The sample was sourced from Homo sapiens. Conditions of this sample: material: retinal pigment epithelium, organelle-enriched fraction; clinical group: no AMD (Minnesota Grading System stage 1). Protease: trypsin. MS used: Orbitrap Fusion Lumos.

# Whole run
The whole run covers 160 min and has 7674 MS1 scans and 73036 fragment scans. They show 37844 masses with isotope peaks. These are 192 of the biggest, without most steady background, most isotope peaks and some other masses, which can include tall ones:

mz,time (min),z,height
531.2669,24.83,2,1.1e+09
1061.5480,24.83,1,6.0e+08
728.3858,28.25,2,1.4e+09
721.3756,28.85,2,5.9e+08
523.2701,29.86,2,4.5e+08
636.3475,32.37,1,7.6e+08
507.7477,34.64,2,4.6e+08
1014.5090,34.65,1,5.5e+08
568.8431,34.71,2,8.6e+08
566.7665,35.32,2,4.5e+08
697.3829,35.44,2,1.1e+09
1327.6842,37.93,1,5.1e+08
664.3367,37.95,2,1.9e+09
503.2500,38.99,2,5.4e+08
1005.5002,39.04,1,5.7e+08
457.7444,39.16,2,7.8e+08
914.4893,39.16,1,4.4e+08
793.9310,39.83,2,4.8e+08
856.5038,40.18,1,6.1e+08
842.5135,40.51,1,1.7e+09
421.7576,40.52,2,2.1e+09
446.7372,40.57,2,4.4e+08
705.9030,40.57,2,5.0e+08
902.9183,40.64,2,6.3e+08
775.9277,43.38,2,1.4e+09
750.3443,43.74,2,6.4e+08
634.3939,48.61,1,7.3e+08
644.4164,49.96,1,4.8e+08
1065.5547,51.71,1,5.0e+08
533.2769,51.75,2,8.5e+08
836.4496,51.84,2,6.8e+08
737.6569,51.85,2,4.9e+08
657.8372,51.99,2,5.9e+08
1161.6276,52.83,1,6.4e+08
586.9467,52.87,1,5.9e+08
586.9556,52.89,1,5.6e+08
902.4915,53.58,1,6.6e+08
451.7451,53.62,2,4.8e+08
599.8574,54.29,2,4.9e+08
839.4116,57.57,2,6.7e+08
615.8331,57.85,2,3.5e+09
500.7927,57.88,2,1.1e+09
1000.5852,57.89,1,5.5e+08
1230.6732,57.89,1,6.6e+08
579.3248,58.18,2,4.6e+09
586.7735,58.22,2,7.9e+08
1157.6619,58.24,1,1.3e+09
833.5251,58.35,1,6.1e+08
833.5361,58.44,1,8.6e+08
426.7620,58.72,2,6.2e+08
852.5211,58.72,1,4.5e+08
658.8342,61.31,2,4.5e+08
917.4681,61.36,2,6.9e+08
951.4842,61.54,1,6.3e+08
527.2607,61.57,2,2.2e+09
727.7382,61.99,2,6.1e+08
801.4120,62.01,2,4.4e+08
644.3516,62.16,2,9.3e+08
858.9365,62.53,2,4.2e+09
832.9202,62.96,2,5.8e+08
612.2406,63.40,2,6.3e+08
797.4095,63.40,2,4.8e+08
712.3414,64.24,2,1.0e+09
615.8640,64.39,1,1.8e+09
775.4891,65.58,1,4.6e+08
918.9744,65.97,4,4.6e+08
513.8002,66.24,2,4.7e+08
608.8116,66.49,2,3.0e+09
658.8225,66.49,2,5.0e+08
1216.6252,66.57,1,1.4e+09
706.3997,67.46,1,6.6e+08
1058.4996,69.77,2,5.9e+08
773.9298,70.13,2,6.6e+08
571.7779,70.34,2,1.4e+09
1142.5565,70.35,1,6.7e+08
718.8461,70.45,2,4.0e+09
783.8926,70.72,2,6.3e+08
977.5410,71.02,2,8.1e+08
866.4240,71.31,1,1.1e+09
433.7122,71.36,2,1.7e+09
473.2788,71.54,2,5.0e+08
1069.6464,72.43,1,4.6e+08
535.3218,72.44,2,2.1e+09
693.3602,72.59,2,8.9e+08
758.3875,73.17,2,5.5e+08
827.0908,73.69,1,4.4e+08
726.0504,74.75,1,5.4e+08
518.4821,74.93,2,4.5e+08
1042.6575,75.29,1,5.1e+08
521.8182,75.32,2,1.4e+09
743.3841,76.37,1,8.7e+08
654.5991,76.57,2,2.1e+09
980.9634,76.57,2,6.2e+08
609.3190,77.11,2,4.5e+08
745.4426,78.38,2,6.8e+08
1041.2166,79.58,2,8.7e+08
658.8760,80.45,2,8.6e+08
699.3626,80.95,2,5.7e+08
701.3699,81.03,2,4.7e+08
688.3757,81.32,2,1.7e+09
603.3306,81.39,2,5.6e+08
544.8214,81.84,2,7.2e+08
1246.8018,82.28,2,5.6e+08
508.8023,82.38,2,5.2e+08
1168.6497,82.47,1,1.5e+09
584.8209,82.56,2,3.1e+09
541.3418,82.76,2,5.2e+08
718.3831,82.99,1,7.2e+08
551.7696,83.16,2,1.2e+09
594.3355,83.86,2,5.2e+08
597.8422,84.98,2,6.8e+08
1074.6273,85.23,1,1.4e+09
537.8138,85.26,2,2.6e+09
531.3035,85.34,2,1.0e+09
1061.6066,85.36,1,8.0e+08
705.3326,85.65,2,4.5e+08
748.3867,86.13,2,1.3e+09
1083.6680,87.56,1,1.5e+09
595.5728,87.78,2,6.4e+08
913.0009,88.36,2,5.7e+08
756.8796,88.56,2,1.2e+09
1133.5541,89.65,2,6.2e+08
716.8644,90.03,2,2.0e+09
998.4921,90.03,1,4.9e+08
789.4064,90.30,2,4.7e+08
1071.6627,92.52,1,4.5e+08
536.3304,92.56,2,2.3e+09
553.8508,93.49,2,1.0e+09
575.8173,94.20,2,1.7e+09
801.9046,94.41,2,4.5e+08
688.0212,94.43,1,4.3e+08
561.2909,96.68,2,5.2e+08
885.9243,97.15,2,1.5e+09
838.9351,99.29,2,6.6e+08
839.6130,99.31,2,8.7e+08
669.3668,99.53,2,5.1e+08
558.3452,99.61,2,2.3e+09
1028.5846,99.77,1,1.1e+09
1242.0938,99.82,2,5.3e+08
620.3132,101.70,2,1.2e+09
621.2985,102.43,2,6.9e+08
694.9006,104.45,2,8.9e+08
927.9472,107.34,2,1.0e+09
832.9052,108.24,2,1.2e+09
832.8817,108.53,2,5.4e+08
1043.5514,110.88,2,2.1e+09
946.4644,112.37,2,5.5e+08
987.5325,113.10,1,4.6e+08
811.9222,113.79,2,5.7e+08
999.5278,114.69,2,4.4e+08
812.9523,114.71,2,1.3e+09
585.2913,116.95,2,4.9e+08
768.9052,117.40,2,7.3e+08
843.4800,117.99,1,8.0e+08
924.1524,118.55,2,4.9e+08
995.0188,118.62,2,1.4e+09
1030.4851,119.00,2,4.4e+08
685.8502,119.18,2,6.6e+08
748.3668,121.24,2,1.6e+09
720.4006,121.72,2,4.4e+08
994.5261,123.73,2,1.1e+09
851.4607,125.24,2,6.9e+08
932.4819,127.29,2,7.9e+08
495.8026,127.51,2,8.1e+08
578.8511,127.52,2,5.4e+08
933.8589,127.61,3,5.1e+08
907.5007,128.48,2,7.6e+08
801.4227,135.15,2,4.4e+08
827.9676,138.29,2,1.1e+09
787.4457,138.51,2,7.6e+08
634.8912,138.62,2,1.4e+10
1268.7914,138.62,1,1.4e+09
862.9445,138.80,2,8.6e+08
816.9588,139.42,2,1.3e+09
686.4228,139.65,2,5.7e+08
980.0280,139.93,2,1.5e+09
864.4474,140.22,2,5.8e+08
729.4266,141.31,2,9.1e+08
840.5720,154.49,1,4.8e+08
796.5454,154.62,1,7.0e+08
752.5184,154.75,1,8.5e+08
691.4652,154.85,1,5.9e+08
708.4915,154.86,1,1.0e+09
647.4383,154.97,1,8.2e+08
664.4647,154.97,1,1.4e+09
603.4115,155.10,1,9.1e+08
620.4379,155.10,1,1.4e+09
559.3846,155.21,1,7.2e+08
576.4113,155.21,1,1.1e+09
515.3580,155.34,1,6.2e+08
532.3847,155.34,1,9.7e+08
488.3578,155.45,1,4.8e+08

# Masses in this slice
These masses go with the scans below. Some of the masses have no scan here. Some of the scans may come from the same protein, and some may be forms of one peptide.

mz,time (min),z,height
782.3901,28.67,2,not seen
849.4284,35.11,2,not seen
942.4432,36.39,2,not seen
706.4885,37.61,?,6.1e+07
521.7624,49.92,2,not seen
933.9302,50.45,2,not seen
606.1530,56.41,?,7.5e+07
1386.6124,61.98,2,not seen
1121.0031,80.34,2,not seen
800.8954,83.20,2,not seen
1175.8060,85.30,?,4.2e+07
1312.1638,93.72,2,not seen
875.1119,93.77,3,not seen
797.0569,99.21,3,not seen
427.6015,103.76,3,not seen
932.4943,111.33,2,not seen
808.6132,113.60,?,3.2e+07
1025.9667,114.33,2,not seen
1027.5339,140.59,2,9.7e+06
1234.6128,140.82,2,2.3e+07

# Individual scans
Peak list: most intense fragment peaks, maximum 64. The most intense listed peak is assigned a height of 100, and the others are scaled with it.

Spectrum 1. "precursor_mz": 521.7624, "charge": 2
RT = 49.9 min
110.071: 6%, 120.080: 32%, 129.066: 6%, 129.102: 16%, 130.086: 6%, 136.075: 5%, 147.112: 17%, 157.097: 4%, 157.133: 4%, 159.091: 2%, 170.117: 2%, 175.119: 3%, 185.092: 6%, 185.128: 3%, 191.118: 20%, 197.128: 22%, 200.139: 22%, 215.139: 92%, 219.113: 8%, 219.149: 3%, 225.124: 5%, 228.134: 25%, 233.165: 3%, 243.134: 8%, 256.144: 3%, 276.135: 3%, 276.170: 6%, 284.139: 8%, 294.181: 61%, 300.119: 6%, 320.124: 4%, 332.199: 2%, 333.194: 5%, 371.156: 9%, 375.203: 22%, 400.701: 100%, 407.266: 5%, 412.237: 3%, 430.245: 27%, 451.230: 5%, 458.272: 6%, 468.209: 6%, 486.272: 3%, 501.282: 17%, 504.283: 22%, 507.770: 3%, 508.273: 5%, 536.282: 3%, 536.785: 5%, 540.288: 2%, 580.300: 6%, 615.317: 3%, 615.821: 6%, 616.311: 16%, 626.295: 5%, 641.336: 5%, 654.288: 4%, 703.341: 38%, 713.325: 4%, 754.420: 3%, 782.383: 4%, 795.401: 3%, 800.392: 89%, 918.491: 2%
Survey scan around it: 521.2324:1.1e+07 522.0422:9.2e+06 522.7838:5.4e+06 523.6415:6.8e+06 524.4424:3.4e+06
Interpretation: EIPSDAPWK
Confidence: 99%
Matched peaks: 147.11 = y(1); 333.19 = y(2); 430.25 = y(3); 501.28 = y(4); 616.31 = y(5); 703.34 = y(6); 800.39 = y(7); 400.70 = y(7)^2; 243.13 = b(2); 129.10 = y(1)-18; 130.09 = y(1)-17; 412.24 = y(3)-18; 782.38 = y(7)-18; 225.12 = b(2)-18; 215.14 = a(2); 157.10 = int PS-28; 185.09 = int PS; 256.14 = int PW-28; 284.14 = int PW; 300.12 = int PSD; 371.16 = int PSDA; 468.21 = int PSDAP; 654.29 = int PSDAPW; 159.09 = imm(W)

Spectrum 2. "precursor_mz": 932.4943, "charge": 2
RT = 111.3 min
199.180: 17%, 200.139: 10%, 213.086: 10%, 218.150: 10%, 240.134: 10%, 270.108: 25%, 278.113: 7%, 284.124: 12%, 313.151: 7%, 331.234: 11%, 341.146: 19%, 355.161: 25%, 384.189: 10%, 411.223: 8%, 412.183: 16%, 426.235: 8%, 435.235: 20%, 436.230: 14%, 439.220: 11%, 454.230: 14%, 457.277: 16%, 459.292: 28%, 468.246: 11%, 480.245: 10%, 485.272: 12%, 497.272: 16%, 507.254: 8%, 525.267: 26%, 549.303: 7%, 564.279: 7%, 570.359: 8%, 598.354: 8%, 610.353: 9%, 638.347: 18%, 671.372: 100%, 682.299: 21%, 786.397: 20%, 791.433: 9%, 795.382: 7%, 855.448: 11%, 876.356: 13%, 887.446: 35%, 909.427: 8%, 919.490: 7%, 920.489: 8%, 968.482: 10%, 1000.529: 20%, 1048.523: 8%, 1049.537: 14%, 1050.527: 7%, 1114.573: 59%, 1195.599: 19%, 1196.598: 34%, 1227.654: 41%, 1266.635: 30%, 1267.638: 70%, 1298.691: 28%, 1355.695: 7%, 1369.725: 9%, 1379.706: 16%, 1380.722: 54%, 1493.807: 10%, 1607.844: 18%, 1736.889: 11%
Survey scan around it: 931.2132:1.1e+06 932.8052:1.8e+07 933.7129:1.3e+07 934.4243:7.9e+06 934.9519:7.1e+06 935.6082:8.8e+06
Interpretation: KENIIAFEEIIEPYR
Confidence: 90%
Matched peaks: 435.24 = y(3); 564.28 = y(4); 919.49 = y(7); 1048.52 = y(8); 1195.60 = y(9); 1266.64 = y(10); 1379.71 = y(11); 485.27 = b(4); 598.35 = b(5); 240.13 = b(2)-18; 355.16 = b(3)-17; 468.25 = b(4)-17; 457.28 = a(4); 570.36 = a(5); 920.49 = y(7) isotope

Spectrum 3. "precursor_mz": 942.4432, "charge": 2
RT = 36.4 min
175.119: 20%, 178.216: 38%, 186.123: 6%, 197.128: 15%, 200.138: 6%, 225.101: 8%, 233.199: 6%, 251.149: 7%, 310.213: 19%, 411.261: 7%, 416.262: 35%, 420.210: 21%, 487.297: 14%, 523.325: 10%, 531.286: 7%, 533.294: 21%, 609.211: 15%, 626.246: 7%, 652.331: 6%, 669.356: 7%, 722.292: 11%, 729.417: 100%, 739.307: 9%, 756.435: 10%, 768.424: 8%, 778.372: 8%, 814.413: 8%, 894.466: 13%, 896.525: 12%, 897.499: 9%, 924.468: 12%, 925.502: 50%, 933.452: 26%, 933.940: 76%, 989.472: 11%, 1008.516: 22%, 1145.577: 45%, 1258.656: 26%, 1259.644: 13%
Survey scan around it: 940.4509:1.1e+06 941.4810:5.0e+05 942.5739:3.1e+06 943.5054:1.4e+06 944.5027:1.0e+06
Interpretation: QEAC[Carbamidomethyl]HLHNSYLDLQR
Confidence: 99%
Matched peaks: 175.12 = y(1); 416.26 = y(3); 531.29 = y(4); 894.47 = y(7); 1008.52 = y(8); 1145.58 = y(9); 1258.66 = y(10); 778.37 = y(12)^2; 626.25 = b(5); 739.31 = b(6); 609.21 = b(5)-17; 722.29 = b(6)-17; 933.45 = p-18^2; 933.94 = p-17^2; 251.15 = int HL

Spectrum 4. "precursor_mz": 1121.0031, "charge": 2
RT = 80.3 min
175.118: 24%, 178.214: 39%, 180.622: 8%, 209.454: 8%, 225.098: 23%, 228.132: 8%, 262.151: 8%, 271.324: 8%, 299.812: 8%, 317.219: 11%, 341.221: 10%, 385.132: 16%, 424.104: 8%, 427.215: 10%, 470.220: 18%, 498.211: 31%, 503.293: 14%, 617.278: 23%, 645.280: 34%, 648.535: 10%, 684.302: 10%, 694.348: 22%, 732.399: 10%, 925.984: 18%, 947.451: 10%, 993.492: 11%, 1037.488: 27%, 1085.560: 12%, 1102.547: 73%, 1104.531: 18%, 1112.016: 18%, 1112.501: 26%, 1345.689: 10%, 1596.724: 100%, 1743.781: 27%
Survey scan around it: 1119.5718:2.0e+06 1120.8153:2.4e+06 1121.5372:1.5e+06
Interpretation: HSC[Carbamidomethyl]IFPGQYNPSFISDESR
Confidence: 90%
Matched peaks: 175.12 = y(1); 262.15 = y(2); 1037.49 = y(9); 1596.72 = y(14); 1743.78 = y(15); 225.10 = b(2); 385.13 = b(3); 498.21 = b(4); 645.28 = b(5); 470.22 = a(4); 1112.50 = p-17^2

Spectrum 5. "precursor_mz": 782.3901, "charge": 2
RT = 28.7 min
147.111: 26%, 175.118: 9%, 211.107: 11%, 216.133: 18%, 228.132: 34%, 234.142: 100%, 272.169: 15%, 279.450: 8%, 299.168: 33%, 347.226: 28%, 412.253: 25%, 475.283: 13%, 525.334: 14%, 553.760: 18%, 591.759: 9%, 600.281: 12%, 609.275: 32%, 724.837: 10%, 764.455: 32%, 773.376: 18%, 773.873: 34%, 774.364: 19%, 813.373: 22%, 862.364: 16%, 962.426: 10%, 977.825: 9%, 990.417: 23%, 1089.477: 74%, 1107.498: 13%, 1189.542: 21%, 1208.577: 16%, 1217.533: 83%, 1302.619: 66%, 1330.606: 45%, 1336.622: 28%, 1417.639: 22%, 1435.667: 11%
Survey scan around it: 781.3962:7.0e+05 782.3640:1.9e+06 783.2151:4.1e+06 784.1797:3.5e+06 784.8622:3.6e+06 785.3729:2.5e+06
Interpretation: VQQGERDFEQISK
Confidence: 99%
Matched peaks: 147.11 = y(1); 234.14 = y(2); 347.23 = y(3); 475.28 = y(4); 1208.58 = y(10); 228.13 = b(2); 813.37 = b(7); 1089.48 = b(9); 1217.53 = b(10); 609.28 = b(10)^2; 216.13 = y(2)-18; 211.11 = b(2)-17; 1189.54 = a(10); 773.38 = p-18^2; 773.87 = p-17^2

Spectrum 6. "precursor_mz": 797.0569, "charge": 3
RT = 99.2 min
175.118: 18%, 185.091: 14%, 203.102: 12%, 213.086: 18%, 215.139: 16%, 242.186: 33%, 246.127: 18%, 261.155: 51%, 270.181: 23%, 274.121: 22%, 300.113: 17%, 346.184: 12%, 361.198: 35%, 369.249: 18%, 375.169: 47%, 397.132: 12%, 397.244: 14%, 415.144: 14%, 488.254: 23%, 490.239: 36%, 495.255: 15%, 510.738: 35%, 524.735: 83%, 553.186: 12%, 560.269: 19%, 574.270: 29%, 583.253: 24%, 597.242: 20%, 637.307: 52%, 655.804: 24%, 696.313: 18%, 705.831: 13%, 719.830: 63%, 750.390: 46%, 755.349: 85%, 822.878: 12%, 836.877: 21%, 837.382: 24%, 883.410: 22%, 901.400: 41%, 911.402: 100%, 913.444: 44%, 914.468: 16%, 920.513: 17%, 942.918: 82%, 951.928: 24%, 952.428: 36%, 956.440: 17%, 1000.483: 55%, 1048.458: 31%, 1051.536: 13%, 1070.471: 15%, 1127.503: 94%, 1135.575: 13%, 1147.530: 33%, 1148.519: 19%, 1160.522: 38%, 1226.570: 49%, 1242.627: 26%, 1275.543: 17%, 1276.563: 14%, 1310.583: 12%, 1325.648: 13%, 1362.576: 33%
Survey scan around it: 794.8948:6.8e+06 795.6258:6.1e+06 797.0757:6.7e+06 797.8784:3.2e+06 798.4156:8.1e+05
Interpretation: C[Pyro-carbamidomethyl]RAPEVSQHVYQAYETILKN
Confidence: 70%
Matched peaks: 261.16 = y(2); 1242.63 = y(10); 300.11 = b(2); 597.24 = b(5); 696.31 = b(6); 911.40 = b(8); 1048.46 = b(9); 524.74 = b(9)^2; 1147.53 = b(10); 574.27 = b(10)^2; 1310.58 = b(11); 655.80 = b(11)^2; 719.83 = b(12)^2; 755.35 = b(13)^2; 836.88 = b(14)^2; 901.40 = b(15)^2; 951.93 = b(16)^2; 942.92 = b(16)-18^2; 883.41 = a(8); 837.38 = b(14)^2 isotope; 952.43 = b(16)^2 isotope

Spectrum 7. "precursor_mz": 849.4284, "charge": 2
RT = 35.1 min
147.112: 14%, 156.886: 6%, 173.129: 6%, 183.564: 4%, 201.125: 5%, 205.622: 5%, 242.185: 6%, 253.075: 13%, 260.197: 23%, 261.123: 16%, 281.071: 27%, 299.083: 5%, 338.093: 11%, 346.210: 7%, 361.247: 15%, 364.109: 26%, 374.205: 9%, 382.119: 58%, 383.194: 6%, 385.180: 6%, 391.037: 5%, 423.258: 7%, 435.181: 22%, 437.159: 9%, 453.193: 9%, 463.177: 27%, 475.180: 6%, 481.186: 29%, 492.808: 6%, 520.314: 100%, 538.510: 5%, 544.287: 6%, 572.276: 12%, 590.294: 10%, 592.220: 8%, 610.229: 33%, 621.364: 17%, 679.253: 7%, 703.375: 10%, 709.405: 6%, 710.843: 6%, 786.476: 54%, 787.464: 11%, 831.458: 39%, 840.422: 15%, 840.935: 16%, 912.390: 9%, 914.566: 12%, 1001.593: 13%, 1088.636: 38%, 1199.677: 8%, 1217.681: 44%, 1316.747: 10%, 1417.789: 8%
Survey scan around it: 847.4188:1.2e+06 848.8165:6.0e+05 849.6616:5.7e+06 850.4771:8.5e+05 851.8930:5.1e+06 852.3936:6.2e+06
Interpretation: C[Pyro-carbamidomethyl]HTVESSKPNTLTLK
Confidence: 75%
Matched peaks: 147.11 = y(1); 260.20 = y(2); 361.25 = y(3); 786.48 = y(7); 914.57 = y(8); 1001.59 = y(9); 1088.64 = y(10); 1217.68 = y(11); 1316.75 = y(12); 1417.79 = y(13); 709.41 = y(13)^2; 281.07 = b(2); 382.12 = b(3); 481.19 = b(4); 610.23 = b(5); 912.39 = b(8); 242.19 = y(2)-18; 1199.68 = y(11)-18; 364.11 = b(3)-18; 463.18 = b(4)-18; 592.22 = b(5)-18; 679.25 = b(6)-18; 710.84 = b(13)-18^2; 253.08 = a(2); 453.19 = a(4); 840.42 = p-18^2; 173.13 = int TV-28; 201.13 = int TV

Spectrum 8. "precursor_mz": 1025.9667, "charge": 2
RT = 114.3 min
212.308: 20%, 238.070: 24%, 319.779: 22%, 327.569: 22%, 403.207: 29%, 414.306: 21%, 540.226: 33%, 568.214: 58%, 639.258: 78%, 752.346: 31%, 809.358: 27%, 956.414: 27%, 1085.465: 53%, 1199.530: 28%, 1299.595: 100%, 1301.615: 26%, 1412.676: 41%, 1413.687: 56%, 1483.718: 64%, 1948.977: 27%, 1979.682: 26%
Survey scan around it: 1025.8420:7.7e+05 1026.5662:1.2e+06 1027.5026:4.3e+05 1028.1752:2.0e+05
Interpretation: C[Pyro-carbamidomethyl]SLSHAITLEFYQDGNGR
Confidence: 35%
Matched peaks: 403.21 = y(4); 809.36 = y(7); 956.41 = y(8); 1085.47 = y(9); 1299.60 = y(11); 1412.68 = y(12); 1483.72 = y(13); 568.21 = b(5); 639.26 = b(6); 752.35 = b(7); 540.23 = a(5); 1413.69 = y(12) isotope

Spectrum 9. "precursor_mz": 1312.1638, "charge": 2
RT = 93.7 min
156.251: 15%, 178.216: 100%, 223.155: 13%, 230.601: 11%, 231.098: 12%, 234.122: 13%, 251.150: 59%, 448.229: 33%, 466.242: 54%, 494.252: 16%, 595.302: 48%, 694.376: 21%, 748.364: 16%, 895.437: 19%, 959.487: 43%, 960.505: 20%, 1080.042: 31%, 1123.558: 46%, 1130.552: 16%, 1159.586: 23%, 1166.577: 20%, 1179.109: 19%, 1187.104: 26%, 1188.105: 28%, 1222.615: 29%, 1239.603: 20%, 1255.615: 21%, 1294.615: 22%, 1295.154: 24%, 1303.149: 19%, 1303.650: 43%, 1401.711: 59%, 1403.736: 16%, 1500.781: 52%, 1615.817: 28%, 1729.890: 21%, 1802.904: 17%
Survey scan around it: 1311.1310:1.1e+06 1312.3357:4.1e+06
Interpretation: LHGGTPANFLDVGGGATVHQVTEAFK
Confidence: 90%
Matched peaks: 494.25 = y(4); 595.30 = y(5); 694.38 = y(6); 959.49 = y(8); 1401.71 = y(14); 1500.78 = y(15); 1615.82 = y(16); 1187.10 = y(24)^2; 1255.62 = y(25)^2; 251.15 = b(2); 466.24 = b(5); 748.36 = b(8); 895.44 = b(9); 1123.56 = b(11); 1222.62 = b(12); 448.23 = b(5)-18; 223.16 = a(2); 1303.15 = p-18^2; 1303.65 = p-17^2; 231.10 = int TE

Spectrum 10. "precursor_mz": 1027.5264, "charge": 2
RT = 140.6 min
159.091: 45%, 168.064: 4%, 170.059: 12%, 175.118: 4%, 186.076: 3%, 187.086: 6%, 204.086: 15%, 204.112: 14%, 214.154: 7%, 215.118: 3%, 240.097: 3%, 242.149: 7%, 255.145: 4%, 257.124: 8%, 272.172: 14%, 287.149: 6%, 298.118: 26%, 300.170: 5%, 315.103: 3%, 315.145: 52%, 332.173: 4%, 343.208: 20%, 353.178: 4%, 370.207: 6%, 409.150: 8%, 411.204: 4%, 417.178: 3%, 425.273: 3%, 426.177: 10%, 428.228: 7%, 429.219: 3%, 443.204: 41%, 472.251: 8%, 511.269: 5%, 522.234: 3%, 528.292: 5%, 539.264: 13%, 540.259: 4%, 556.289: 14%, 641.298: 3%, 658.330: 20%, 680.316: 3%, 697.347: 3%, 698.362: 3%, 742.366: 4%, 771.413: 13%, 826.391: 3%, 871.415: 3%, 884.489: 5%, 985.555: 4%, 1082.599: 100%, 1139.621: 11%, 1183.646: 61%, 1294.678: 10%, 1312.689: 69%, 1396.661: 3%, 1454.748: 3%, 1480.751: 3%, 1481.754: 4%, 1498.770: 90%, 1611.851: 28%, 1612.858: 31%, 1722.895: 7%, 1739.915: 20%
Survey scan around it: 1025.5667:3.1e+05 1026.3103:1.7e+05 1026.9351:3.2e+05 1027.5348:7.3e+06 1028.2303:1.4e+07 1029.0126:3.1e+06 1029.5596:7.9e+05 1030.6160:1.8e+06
Interpretation: WQQLWETPTLLWEAPR
Confidence: 99%
Matched peaks: 175.12 = y(1); 272.17 = y(2); 343.21 = y(3); 472.25 = y(4); 658.33 = y(5); 771.41 = y(6); 985.56 = y(8); 1082.60 = y(9); 1183.65 = y(10); 1312.69 = y(11); 1498.77 = y(12); 1611.85 = y(13); 1739.92 = y(14); 315.15 = b(2); 443.20 = b(3); 556.29 = b(4); 742.37 = b(5); 871.42 = b(6); 255.15 = y(2)-17; 641.30 = y(5)-17; 1294.68 = y(11)-18; 1480.75 = y(12)-18; 1481.75 = y(12)-17; 1722.90 = y(14)-17; 298.12 = b(2)-17; 426.18 = b(3)-17; 539.26 = b(4)-17; 287.15 = a(2); 528.29 = a(4); 214.15 = int QL-28; 242.15 = int QL; 257.12 = int QQ; 300.17 = int LW; 370.21 = int QQL; 417.18 = int WET; 425.27 = int PTLL; 428.23 = int QLW; 159.09 = imm(W); 1612.86 = y(13) isotope

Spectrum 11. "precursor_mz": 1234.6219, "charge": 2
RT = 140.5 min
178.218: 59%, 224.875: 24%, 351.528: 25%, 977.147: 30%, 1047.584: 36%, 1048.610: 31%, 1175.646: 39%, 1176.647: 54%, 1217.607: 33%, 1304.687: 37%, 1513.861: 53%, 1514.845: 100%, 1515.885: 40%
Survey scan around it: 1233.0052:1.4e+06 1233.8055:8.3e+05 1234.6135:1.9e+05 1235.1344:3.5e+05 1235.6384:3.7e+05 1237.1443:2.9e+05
Interpretation: GLDLN[Deamidated]GGPDDPLQQTGQLFGGLVR
Confidence: 35%
Not ruled out: GLDLNGGPDDPLQ[Deamidated]QTGQLFGGLVR - 10%; GLDLNGGPDDPLQQ[Deamidated]TGQLFGGLVR - 10%
Same sequence; the site is what is uncertain.
Matched peaks, taking the likeliest candidate: 1047.58 = y(10); 1175.65 = y(11); 1513.86 = y(14); 1176.65 = y(11) isotope

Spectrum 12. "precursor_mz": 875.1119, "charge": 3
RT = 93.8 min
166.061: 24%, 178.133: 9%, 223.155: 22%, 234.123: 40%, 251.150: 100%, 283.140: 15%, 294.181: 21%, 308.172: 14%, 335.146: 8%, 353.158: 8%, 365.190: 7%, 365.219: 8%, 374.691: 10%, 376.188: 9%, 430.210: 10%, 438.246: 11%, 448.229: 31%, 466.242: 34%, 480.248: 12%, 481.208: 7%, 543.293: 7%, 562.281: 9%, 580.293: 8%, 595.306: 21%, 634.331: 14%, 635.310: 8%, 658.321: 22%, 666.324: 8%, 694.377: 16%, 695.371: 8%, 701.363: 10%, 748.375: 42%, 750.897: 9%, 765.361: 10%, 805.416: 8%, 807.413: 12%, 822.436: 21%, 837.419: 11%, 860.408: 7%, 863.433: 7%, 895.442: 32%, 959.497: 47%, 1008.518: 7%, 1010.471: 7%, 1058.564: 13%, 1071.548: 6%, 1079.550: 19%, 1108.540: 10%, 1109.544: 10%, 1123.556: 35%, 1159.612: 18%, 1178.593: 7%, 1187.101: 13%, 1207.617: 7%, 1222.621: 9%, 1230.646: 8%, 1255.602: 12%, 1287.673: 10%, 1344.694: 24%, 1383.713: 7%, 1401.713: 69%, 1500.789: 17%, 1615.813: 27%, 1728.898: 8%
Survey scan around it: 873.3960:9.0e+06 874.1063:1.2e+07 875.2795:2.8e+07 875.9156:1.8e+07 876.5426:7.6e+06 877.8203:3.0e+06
The same neutral mass as scan 9, at another charge and at about the same time. Shared peaks include scan 9's b(12), y(5), y(6), y(8), y(14), y(15), y(16) and y(24)^2.
Interpretation: LHGGTPANFLDVGGGATVHQVTEAFK
Confidence: 99%
Matched peaks: 294.18 = y(2); 365.22 = y(3); 595.31 = y(5); 694.38 = y(6); 822.44 = y(7); 959.50 = y(8); 480.25 = y(8)^2; 1058.56 = y(9); 1159.61 = y(10); 1230.65 = y(11); 1287.67 = y(12); 1344.69 = y(13); 1401.71 = y(14); 701.36 = y(14)^2; 1500.79 = y(15); 750.90 = y(15)^2; 1615.81 = y(16); 1728.90 = y(17); 1079.55 = y(21)^2; 1187.10 = y(24)^2; 837.42 = y(25)^3; 251.15 = b(2); 308.17 = b(3); 365.19 = b(4); 466.24 = b(5); 634.33 = b(7); 748.38 = b(8); 374.69 = b(8)^2; 895.44 = b(9); 448.23 = b(9)^2; 1008.52 = b(10); 1123.56 = b(11); 562.28 = b(11)^2; 1222.62 = b(12); 805.42 = y(7)-17; 1383.71 = y(14)-18; 1178.59 = y(24)-17^2; 223.16 = a(2); 438.25 = a(5); 283.14 = int PAN; 353.16 = int HGGT; 376.19 = int FLD; 430.21 = int PANF; 543.29 = int PANFL; 658.32 = int PANFLD

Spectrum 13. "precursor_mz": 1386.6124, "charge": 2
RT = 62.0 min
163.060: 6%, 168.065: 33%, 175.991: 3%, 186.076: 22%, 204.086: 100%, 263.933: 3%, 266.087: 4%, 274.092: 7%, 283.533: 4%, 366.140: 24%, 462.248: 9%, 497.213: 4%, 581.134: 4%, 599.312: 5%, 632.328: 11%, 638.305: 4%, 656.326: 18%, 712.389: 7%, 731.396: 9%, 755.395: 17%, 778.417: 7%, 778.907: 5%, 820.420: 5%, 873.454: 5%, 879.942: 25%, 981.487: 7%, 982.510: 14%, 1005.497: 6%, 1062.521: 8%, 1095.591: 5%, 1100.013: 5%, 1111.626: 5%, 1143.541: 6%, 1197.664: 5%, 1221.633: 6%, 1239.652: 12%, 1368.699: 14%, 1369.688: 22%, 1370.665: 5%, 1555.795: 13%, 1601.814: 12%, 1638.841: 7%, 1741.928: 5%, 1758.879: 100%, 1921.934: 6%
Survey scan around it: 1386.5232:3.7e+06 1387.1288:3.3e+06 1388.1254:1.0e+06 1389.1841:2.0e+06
Interpretation: SAN[Glycan:HexNAc2Hex5]STLAQALHWTR
Confidence: 90%
Matched peaks: 462.25 = y(3); 599.31 = y(4); 712.39 = y(5); 982.51 = y(8); 1095.59 = y(9); 168.07 = HexNAc-2H2O; 186.08 = HexNAc-H2O; 204.09 = HexNAc; 366.14 = HexHexNAc; 778.42 = Y0^2; 879.94 = Y1^2; 981.49 = Y2^2; 1062.52 = Y3^2; 1143.54 = Y4^2; 1555.80 = Y0; 1758.88 = Y1

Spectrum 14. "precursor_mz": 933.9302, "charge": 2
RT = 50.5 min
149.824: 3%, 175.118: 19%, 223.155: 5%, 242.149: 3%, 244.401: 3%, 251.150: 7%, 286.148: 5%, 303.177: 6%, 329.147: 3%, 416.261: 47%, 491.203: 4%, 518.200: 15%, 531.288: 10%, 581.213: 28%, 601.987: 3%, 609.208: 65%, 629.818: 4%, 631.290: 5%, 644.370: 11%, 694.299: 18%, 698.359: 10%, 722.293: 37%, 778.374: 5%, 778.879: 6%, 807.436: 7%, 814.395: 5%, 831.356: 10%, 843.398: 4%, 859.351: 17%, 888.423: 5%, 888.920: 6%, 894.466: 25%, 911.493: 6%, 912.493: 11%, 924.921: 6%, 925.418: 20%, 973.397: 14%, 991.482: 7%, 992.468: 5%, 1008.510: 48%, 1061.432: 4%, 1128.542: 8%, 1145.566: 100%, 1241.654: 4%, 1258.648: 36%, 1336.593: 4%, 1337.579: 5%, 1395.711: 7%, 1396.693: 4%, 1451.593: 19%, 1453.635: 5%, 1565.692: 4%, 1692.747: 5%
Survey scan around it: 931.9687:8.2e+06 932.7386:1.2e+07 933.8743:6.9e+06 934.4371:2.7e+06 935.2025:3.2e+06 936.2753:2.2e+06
Against scan 3, the neutral mass is about 17.03 Da lighter. The peaks in common include scan 3's y(1), y(3), y(4), y(7), y(8), y(9), y(10) and y(12)^2. Moved by the same mass: scan 3's b(5) to 609.21, b(6) to 722.29.
Interpretation: [Gln->pyro-Glu]-QEAC[Carbamidomethyl]HLHNSYLDLQR
Confidence: 99%
Matched peaks: 175.12 = y(1); 303.18 = y(2); 416.26 = y(3); 531.29 = y(4); 644.37 = y(5); 807.44 = y(6); 894.47 = y(7); 1008.51 = y(8); 1145.57 = y(9); 1258.65 = y(10); 1395.71 = y(11); 698.36 = y(11)^2; 778.37 = y(12)^2; 609.21 = b(5); 722.29 = b(6); 859.35 = b(7); 973.40 = b(8); 1451.59 = b(12); 1692.75 = b(14); 286.15 = y(2)-17; 991.48 = y(8)-17; 1128.54 = y(9)-17; 581.21 = a(5); 694.30 = a(6); 831.36 = a(7); 924.92 = p-18^2; 925.42 = p-17^2; 223.16 = int HL-28; 242.15 = int LQ; 251.15 = int HL; 778.88 = y(12)^2 isotope

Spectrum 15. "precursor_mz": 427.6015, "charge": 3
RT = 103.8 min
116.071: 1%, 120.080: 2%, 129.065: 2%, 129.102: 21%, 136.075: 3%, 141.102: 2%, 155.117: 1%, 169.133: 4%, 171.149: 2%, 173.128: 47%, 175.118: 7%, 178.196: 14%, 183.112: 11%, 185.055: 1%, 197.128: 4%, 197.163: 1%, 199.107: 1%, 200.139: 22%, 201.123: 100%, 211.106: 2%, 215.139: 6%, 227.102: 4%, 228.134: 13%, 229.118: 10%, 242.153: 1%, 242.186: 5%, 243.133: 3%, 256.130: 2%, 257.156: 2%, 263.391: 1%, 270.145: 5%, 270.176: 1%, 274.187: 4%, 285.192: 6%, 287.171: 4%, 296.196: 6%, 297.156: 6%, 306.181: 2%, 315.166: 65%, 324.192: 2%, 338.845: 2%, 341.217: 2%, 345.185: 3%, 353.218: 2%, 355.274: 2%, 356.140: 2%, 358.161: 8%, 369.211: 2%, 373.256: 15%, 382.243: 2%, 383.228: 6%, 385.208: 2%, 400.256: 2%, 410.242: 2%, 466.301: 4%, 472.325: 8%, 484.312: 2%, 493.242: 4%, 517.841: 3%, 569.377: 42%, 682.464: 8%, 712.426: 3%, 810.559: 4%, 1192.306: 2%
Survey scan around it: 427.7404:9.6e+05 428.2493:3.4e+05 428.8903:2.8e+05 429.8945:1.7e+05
Interpretation: DLEIKIPVVVR
Confidence: 99%
Matched peaks: 175.12 = y(1); 274.19 = y(2); 373.26 = y(3); 472.33 = y(4); 569.38 = y(5); 285.19 = y(5)^2; 682.46 = y(6); 810.56 = y(7); 229.12 = b(2); 358.16 = b(3); 712.43 = b(6); 517.84 = y(9)-18^2; 211.11 = b(2)-18; 201.12 = a(2); 169.13 = int PV-28; 197.13 = int PV; 215.14 = int LE-28; 242.19 = int IK; 243.13 = int LE; 296.20 = int PVV; 484.31 = int LEIK

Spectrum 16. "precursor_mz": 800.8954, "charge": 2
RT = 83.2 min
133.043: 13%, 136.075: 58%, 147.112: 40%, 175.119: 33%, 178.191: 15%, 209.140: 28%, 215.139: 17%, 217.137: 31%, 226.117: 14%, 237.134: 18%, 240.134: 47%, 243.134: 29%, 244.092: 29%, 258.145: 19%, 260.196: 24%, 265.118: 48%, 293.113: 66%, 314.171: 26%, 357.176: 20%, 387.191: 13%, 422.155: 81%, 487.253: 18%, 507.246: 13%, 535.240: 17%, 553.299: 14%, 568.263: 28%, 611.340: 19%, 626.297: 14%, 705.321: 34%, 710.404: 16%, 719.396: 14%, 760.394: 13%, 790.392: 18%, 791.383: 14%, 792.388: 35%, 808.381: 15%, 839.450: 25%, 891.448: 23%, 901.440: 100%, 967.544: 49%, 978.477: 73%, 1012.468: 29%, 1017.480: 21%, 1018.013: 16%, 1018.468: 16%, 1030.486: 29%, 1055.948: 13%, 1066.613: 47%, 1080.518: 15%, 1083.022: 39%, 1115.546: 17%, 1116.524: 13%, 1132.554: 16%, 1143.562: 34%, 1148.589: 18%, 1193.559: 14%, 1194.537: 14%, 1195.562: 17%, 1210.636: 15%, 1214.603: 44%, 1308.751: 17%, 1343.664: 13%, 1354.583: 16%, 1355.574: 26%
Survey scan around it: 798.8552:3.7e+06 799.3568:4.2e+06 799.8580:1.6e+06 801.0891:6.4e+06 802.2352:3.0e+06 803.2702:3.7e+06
Interpretation: GSLEALEPVHYEEK
Confidence: 99%
Matched peaks: 147.11 = y(1); 568.26 = y(4); 705.32 = y(5); 901.44 = y(7); 1030.49 = y(8); 1143.56 = y(9); 1214.60 = y(10); 1343.66 = y(11); 258.15 = b(3); 387.19 = b(4); 1012.47 = y(8)-18; 240.13 = b(3)-18; 553.30 = b(6)-18; 792.39 = p-17^2; 314.17 = int LEA; 422.16 = int YEE; 626.30 = int PVHYE; 136.08 = imm(Y)

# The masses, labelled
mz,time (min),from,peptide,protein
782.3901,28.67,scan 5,VQQGERDFEQISK,SNX2
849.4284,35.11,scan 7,C[Pyro-carbamidomethyl]HTVESSKPNTLTLK (uncertain),"MOSPD2, if the peptide is right"
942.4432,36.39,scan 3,QEAC[Carbamidomethyl]HLHNSYLDLQR,SEL1L3
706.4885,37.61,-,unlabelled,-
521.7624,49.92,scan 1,EIPSDAPWK,MAOB
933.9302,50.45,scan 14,[Gln->pyro-Glu]-QEAC[Carbamidomethyl]HLHNSYLDLQR,SEL1L3
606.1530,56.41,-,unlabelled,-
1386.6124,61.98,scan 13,SAN[Glycan:HexNAc2Hex5]STLAQALHWTR,LMF2
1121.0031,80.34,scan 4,HSC[Carbamidomethyl]IFPGQYNPSFISDESR,HEG1
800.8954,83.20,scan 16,GSLEALEPVHYEEK,MAOB
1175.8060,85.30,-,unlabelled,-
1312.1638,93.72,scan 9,LHGGTPANFLDVGGGATVHQVTEAFK,SUCLA2
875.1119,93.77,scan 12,LHGGTPANFLDVGGGATVHQVTEAFK,SUCLA2
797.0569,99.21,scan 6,C[Pyro-carbamidomethyl]RAPEVSQHVYQAYETILKN (uncertain),"AP1B1, if the peptide is right"
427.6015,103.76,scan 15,DLEIKIPVVVR,SUCLA2
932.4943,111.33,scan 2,KENIIAFEEIIEPYR,SLC12A2
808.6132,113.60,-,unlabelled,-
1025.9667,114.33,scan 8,C[Pyro-carbamidomethyl]SLSHAITLEFYQDGNGR (only a guess),"NOMO2 (or a close relative), if the peptide is right"
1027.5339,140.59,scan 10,WQQLWETPTLLWEAPR,LMF2
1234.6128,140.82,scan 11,GLDLN[Deamidated]GGPDDPLQQTGQLFGGLVR (only a guess),"SLC4A1, if the peptide is right"

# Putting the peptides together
- Scans 1 and 16: 2 peptides of Amine oxidase [flavin-containing] B (MAOB, P27338). These scans cover residues 128-136 and 373-386 of its 520 residues.
- Scans 9, 12 and 15: 2 peptides of Succinate--CoA ligase [ADP-forming] subunit beta, mitochondrial (SUCLA2, Q9P2R7). These scans cover residues 337-362 and 397-407 of its 463 residues.
- Scans 10 and 13: 2 peptides of Lipase maturation factor 2 (LMF2, Q9BU23). These scans cover residues 54-69 and 614-627 of its 707 residues.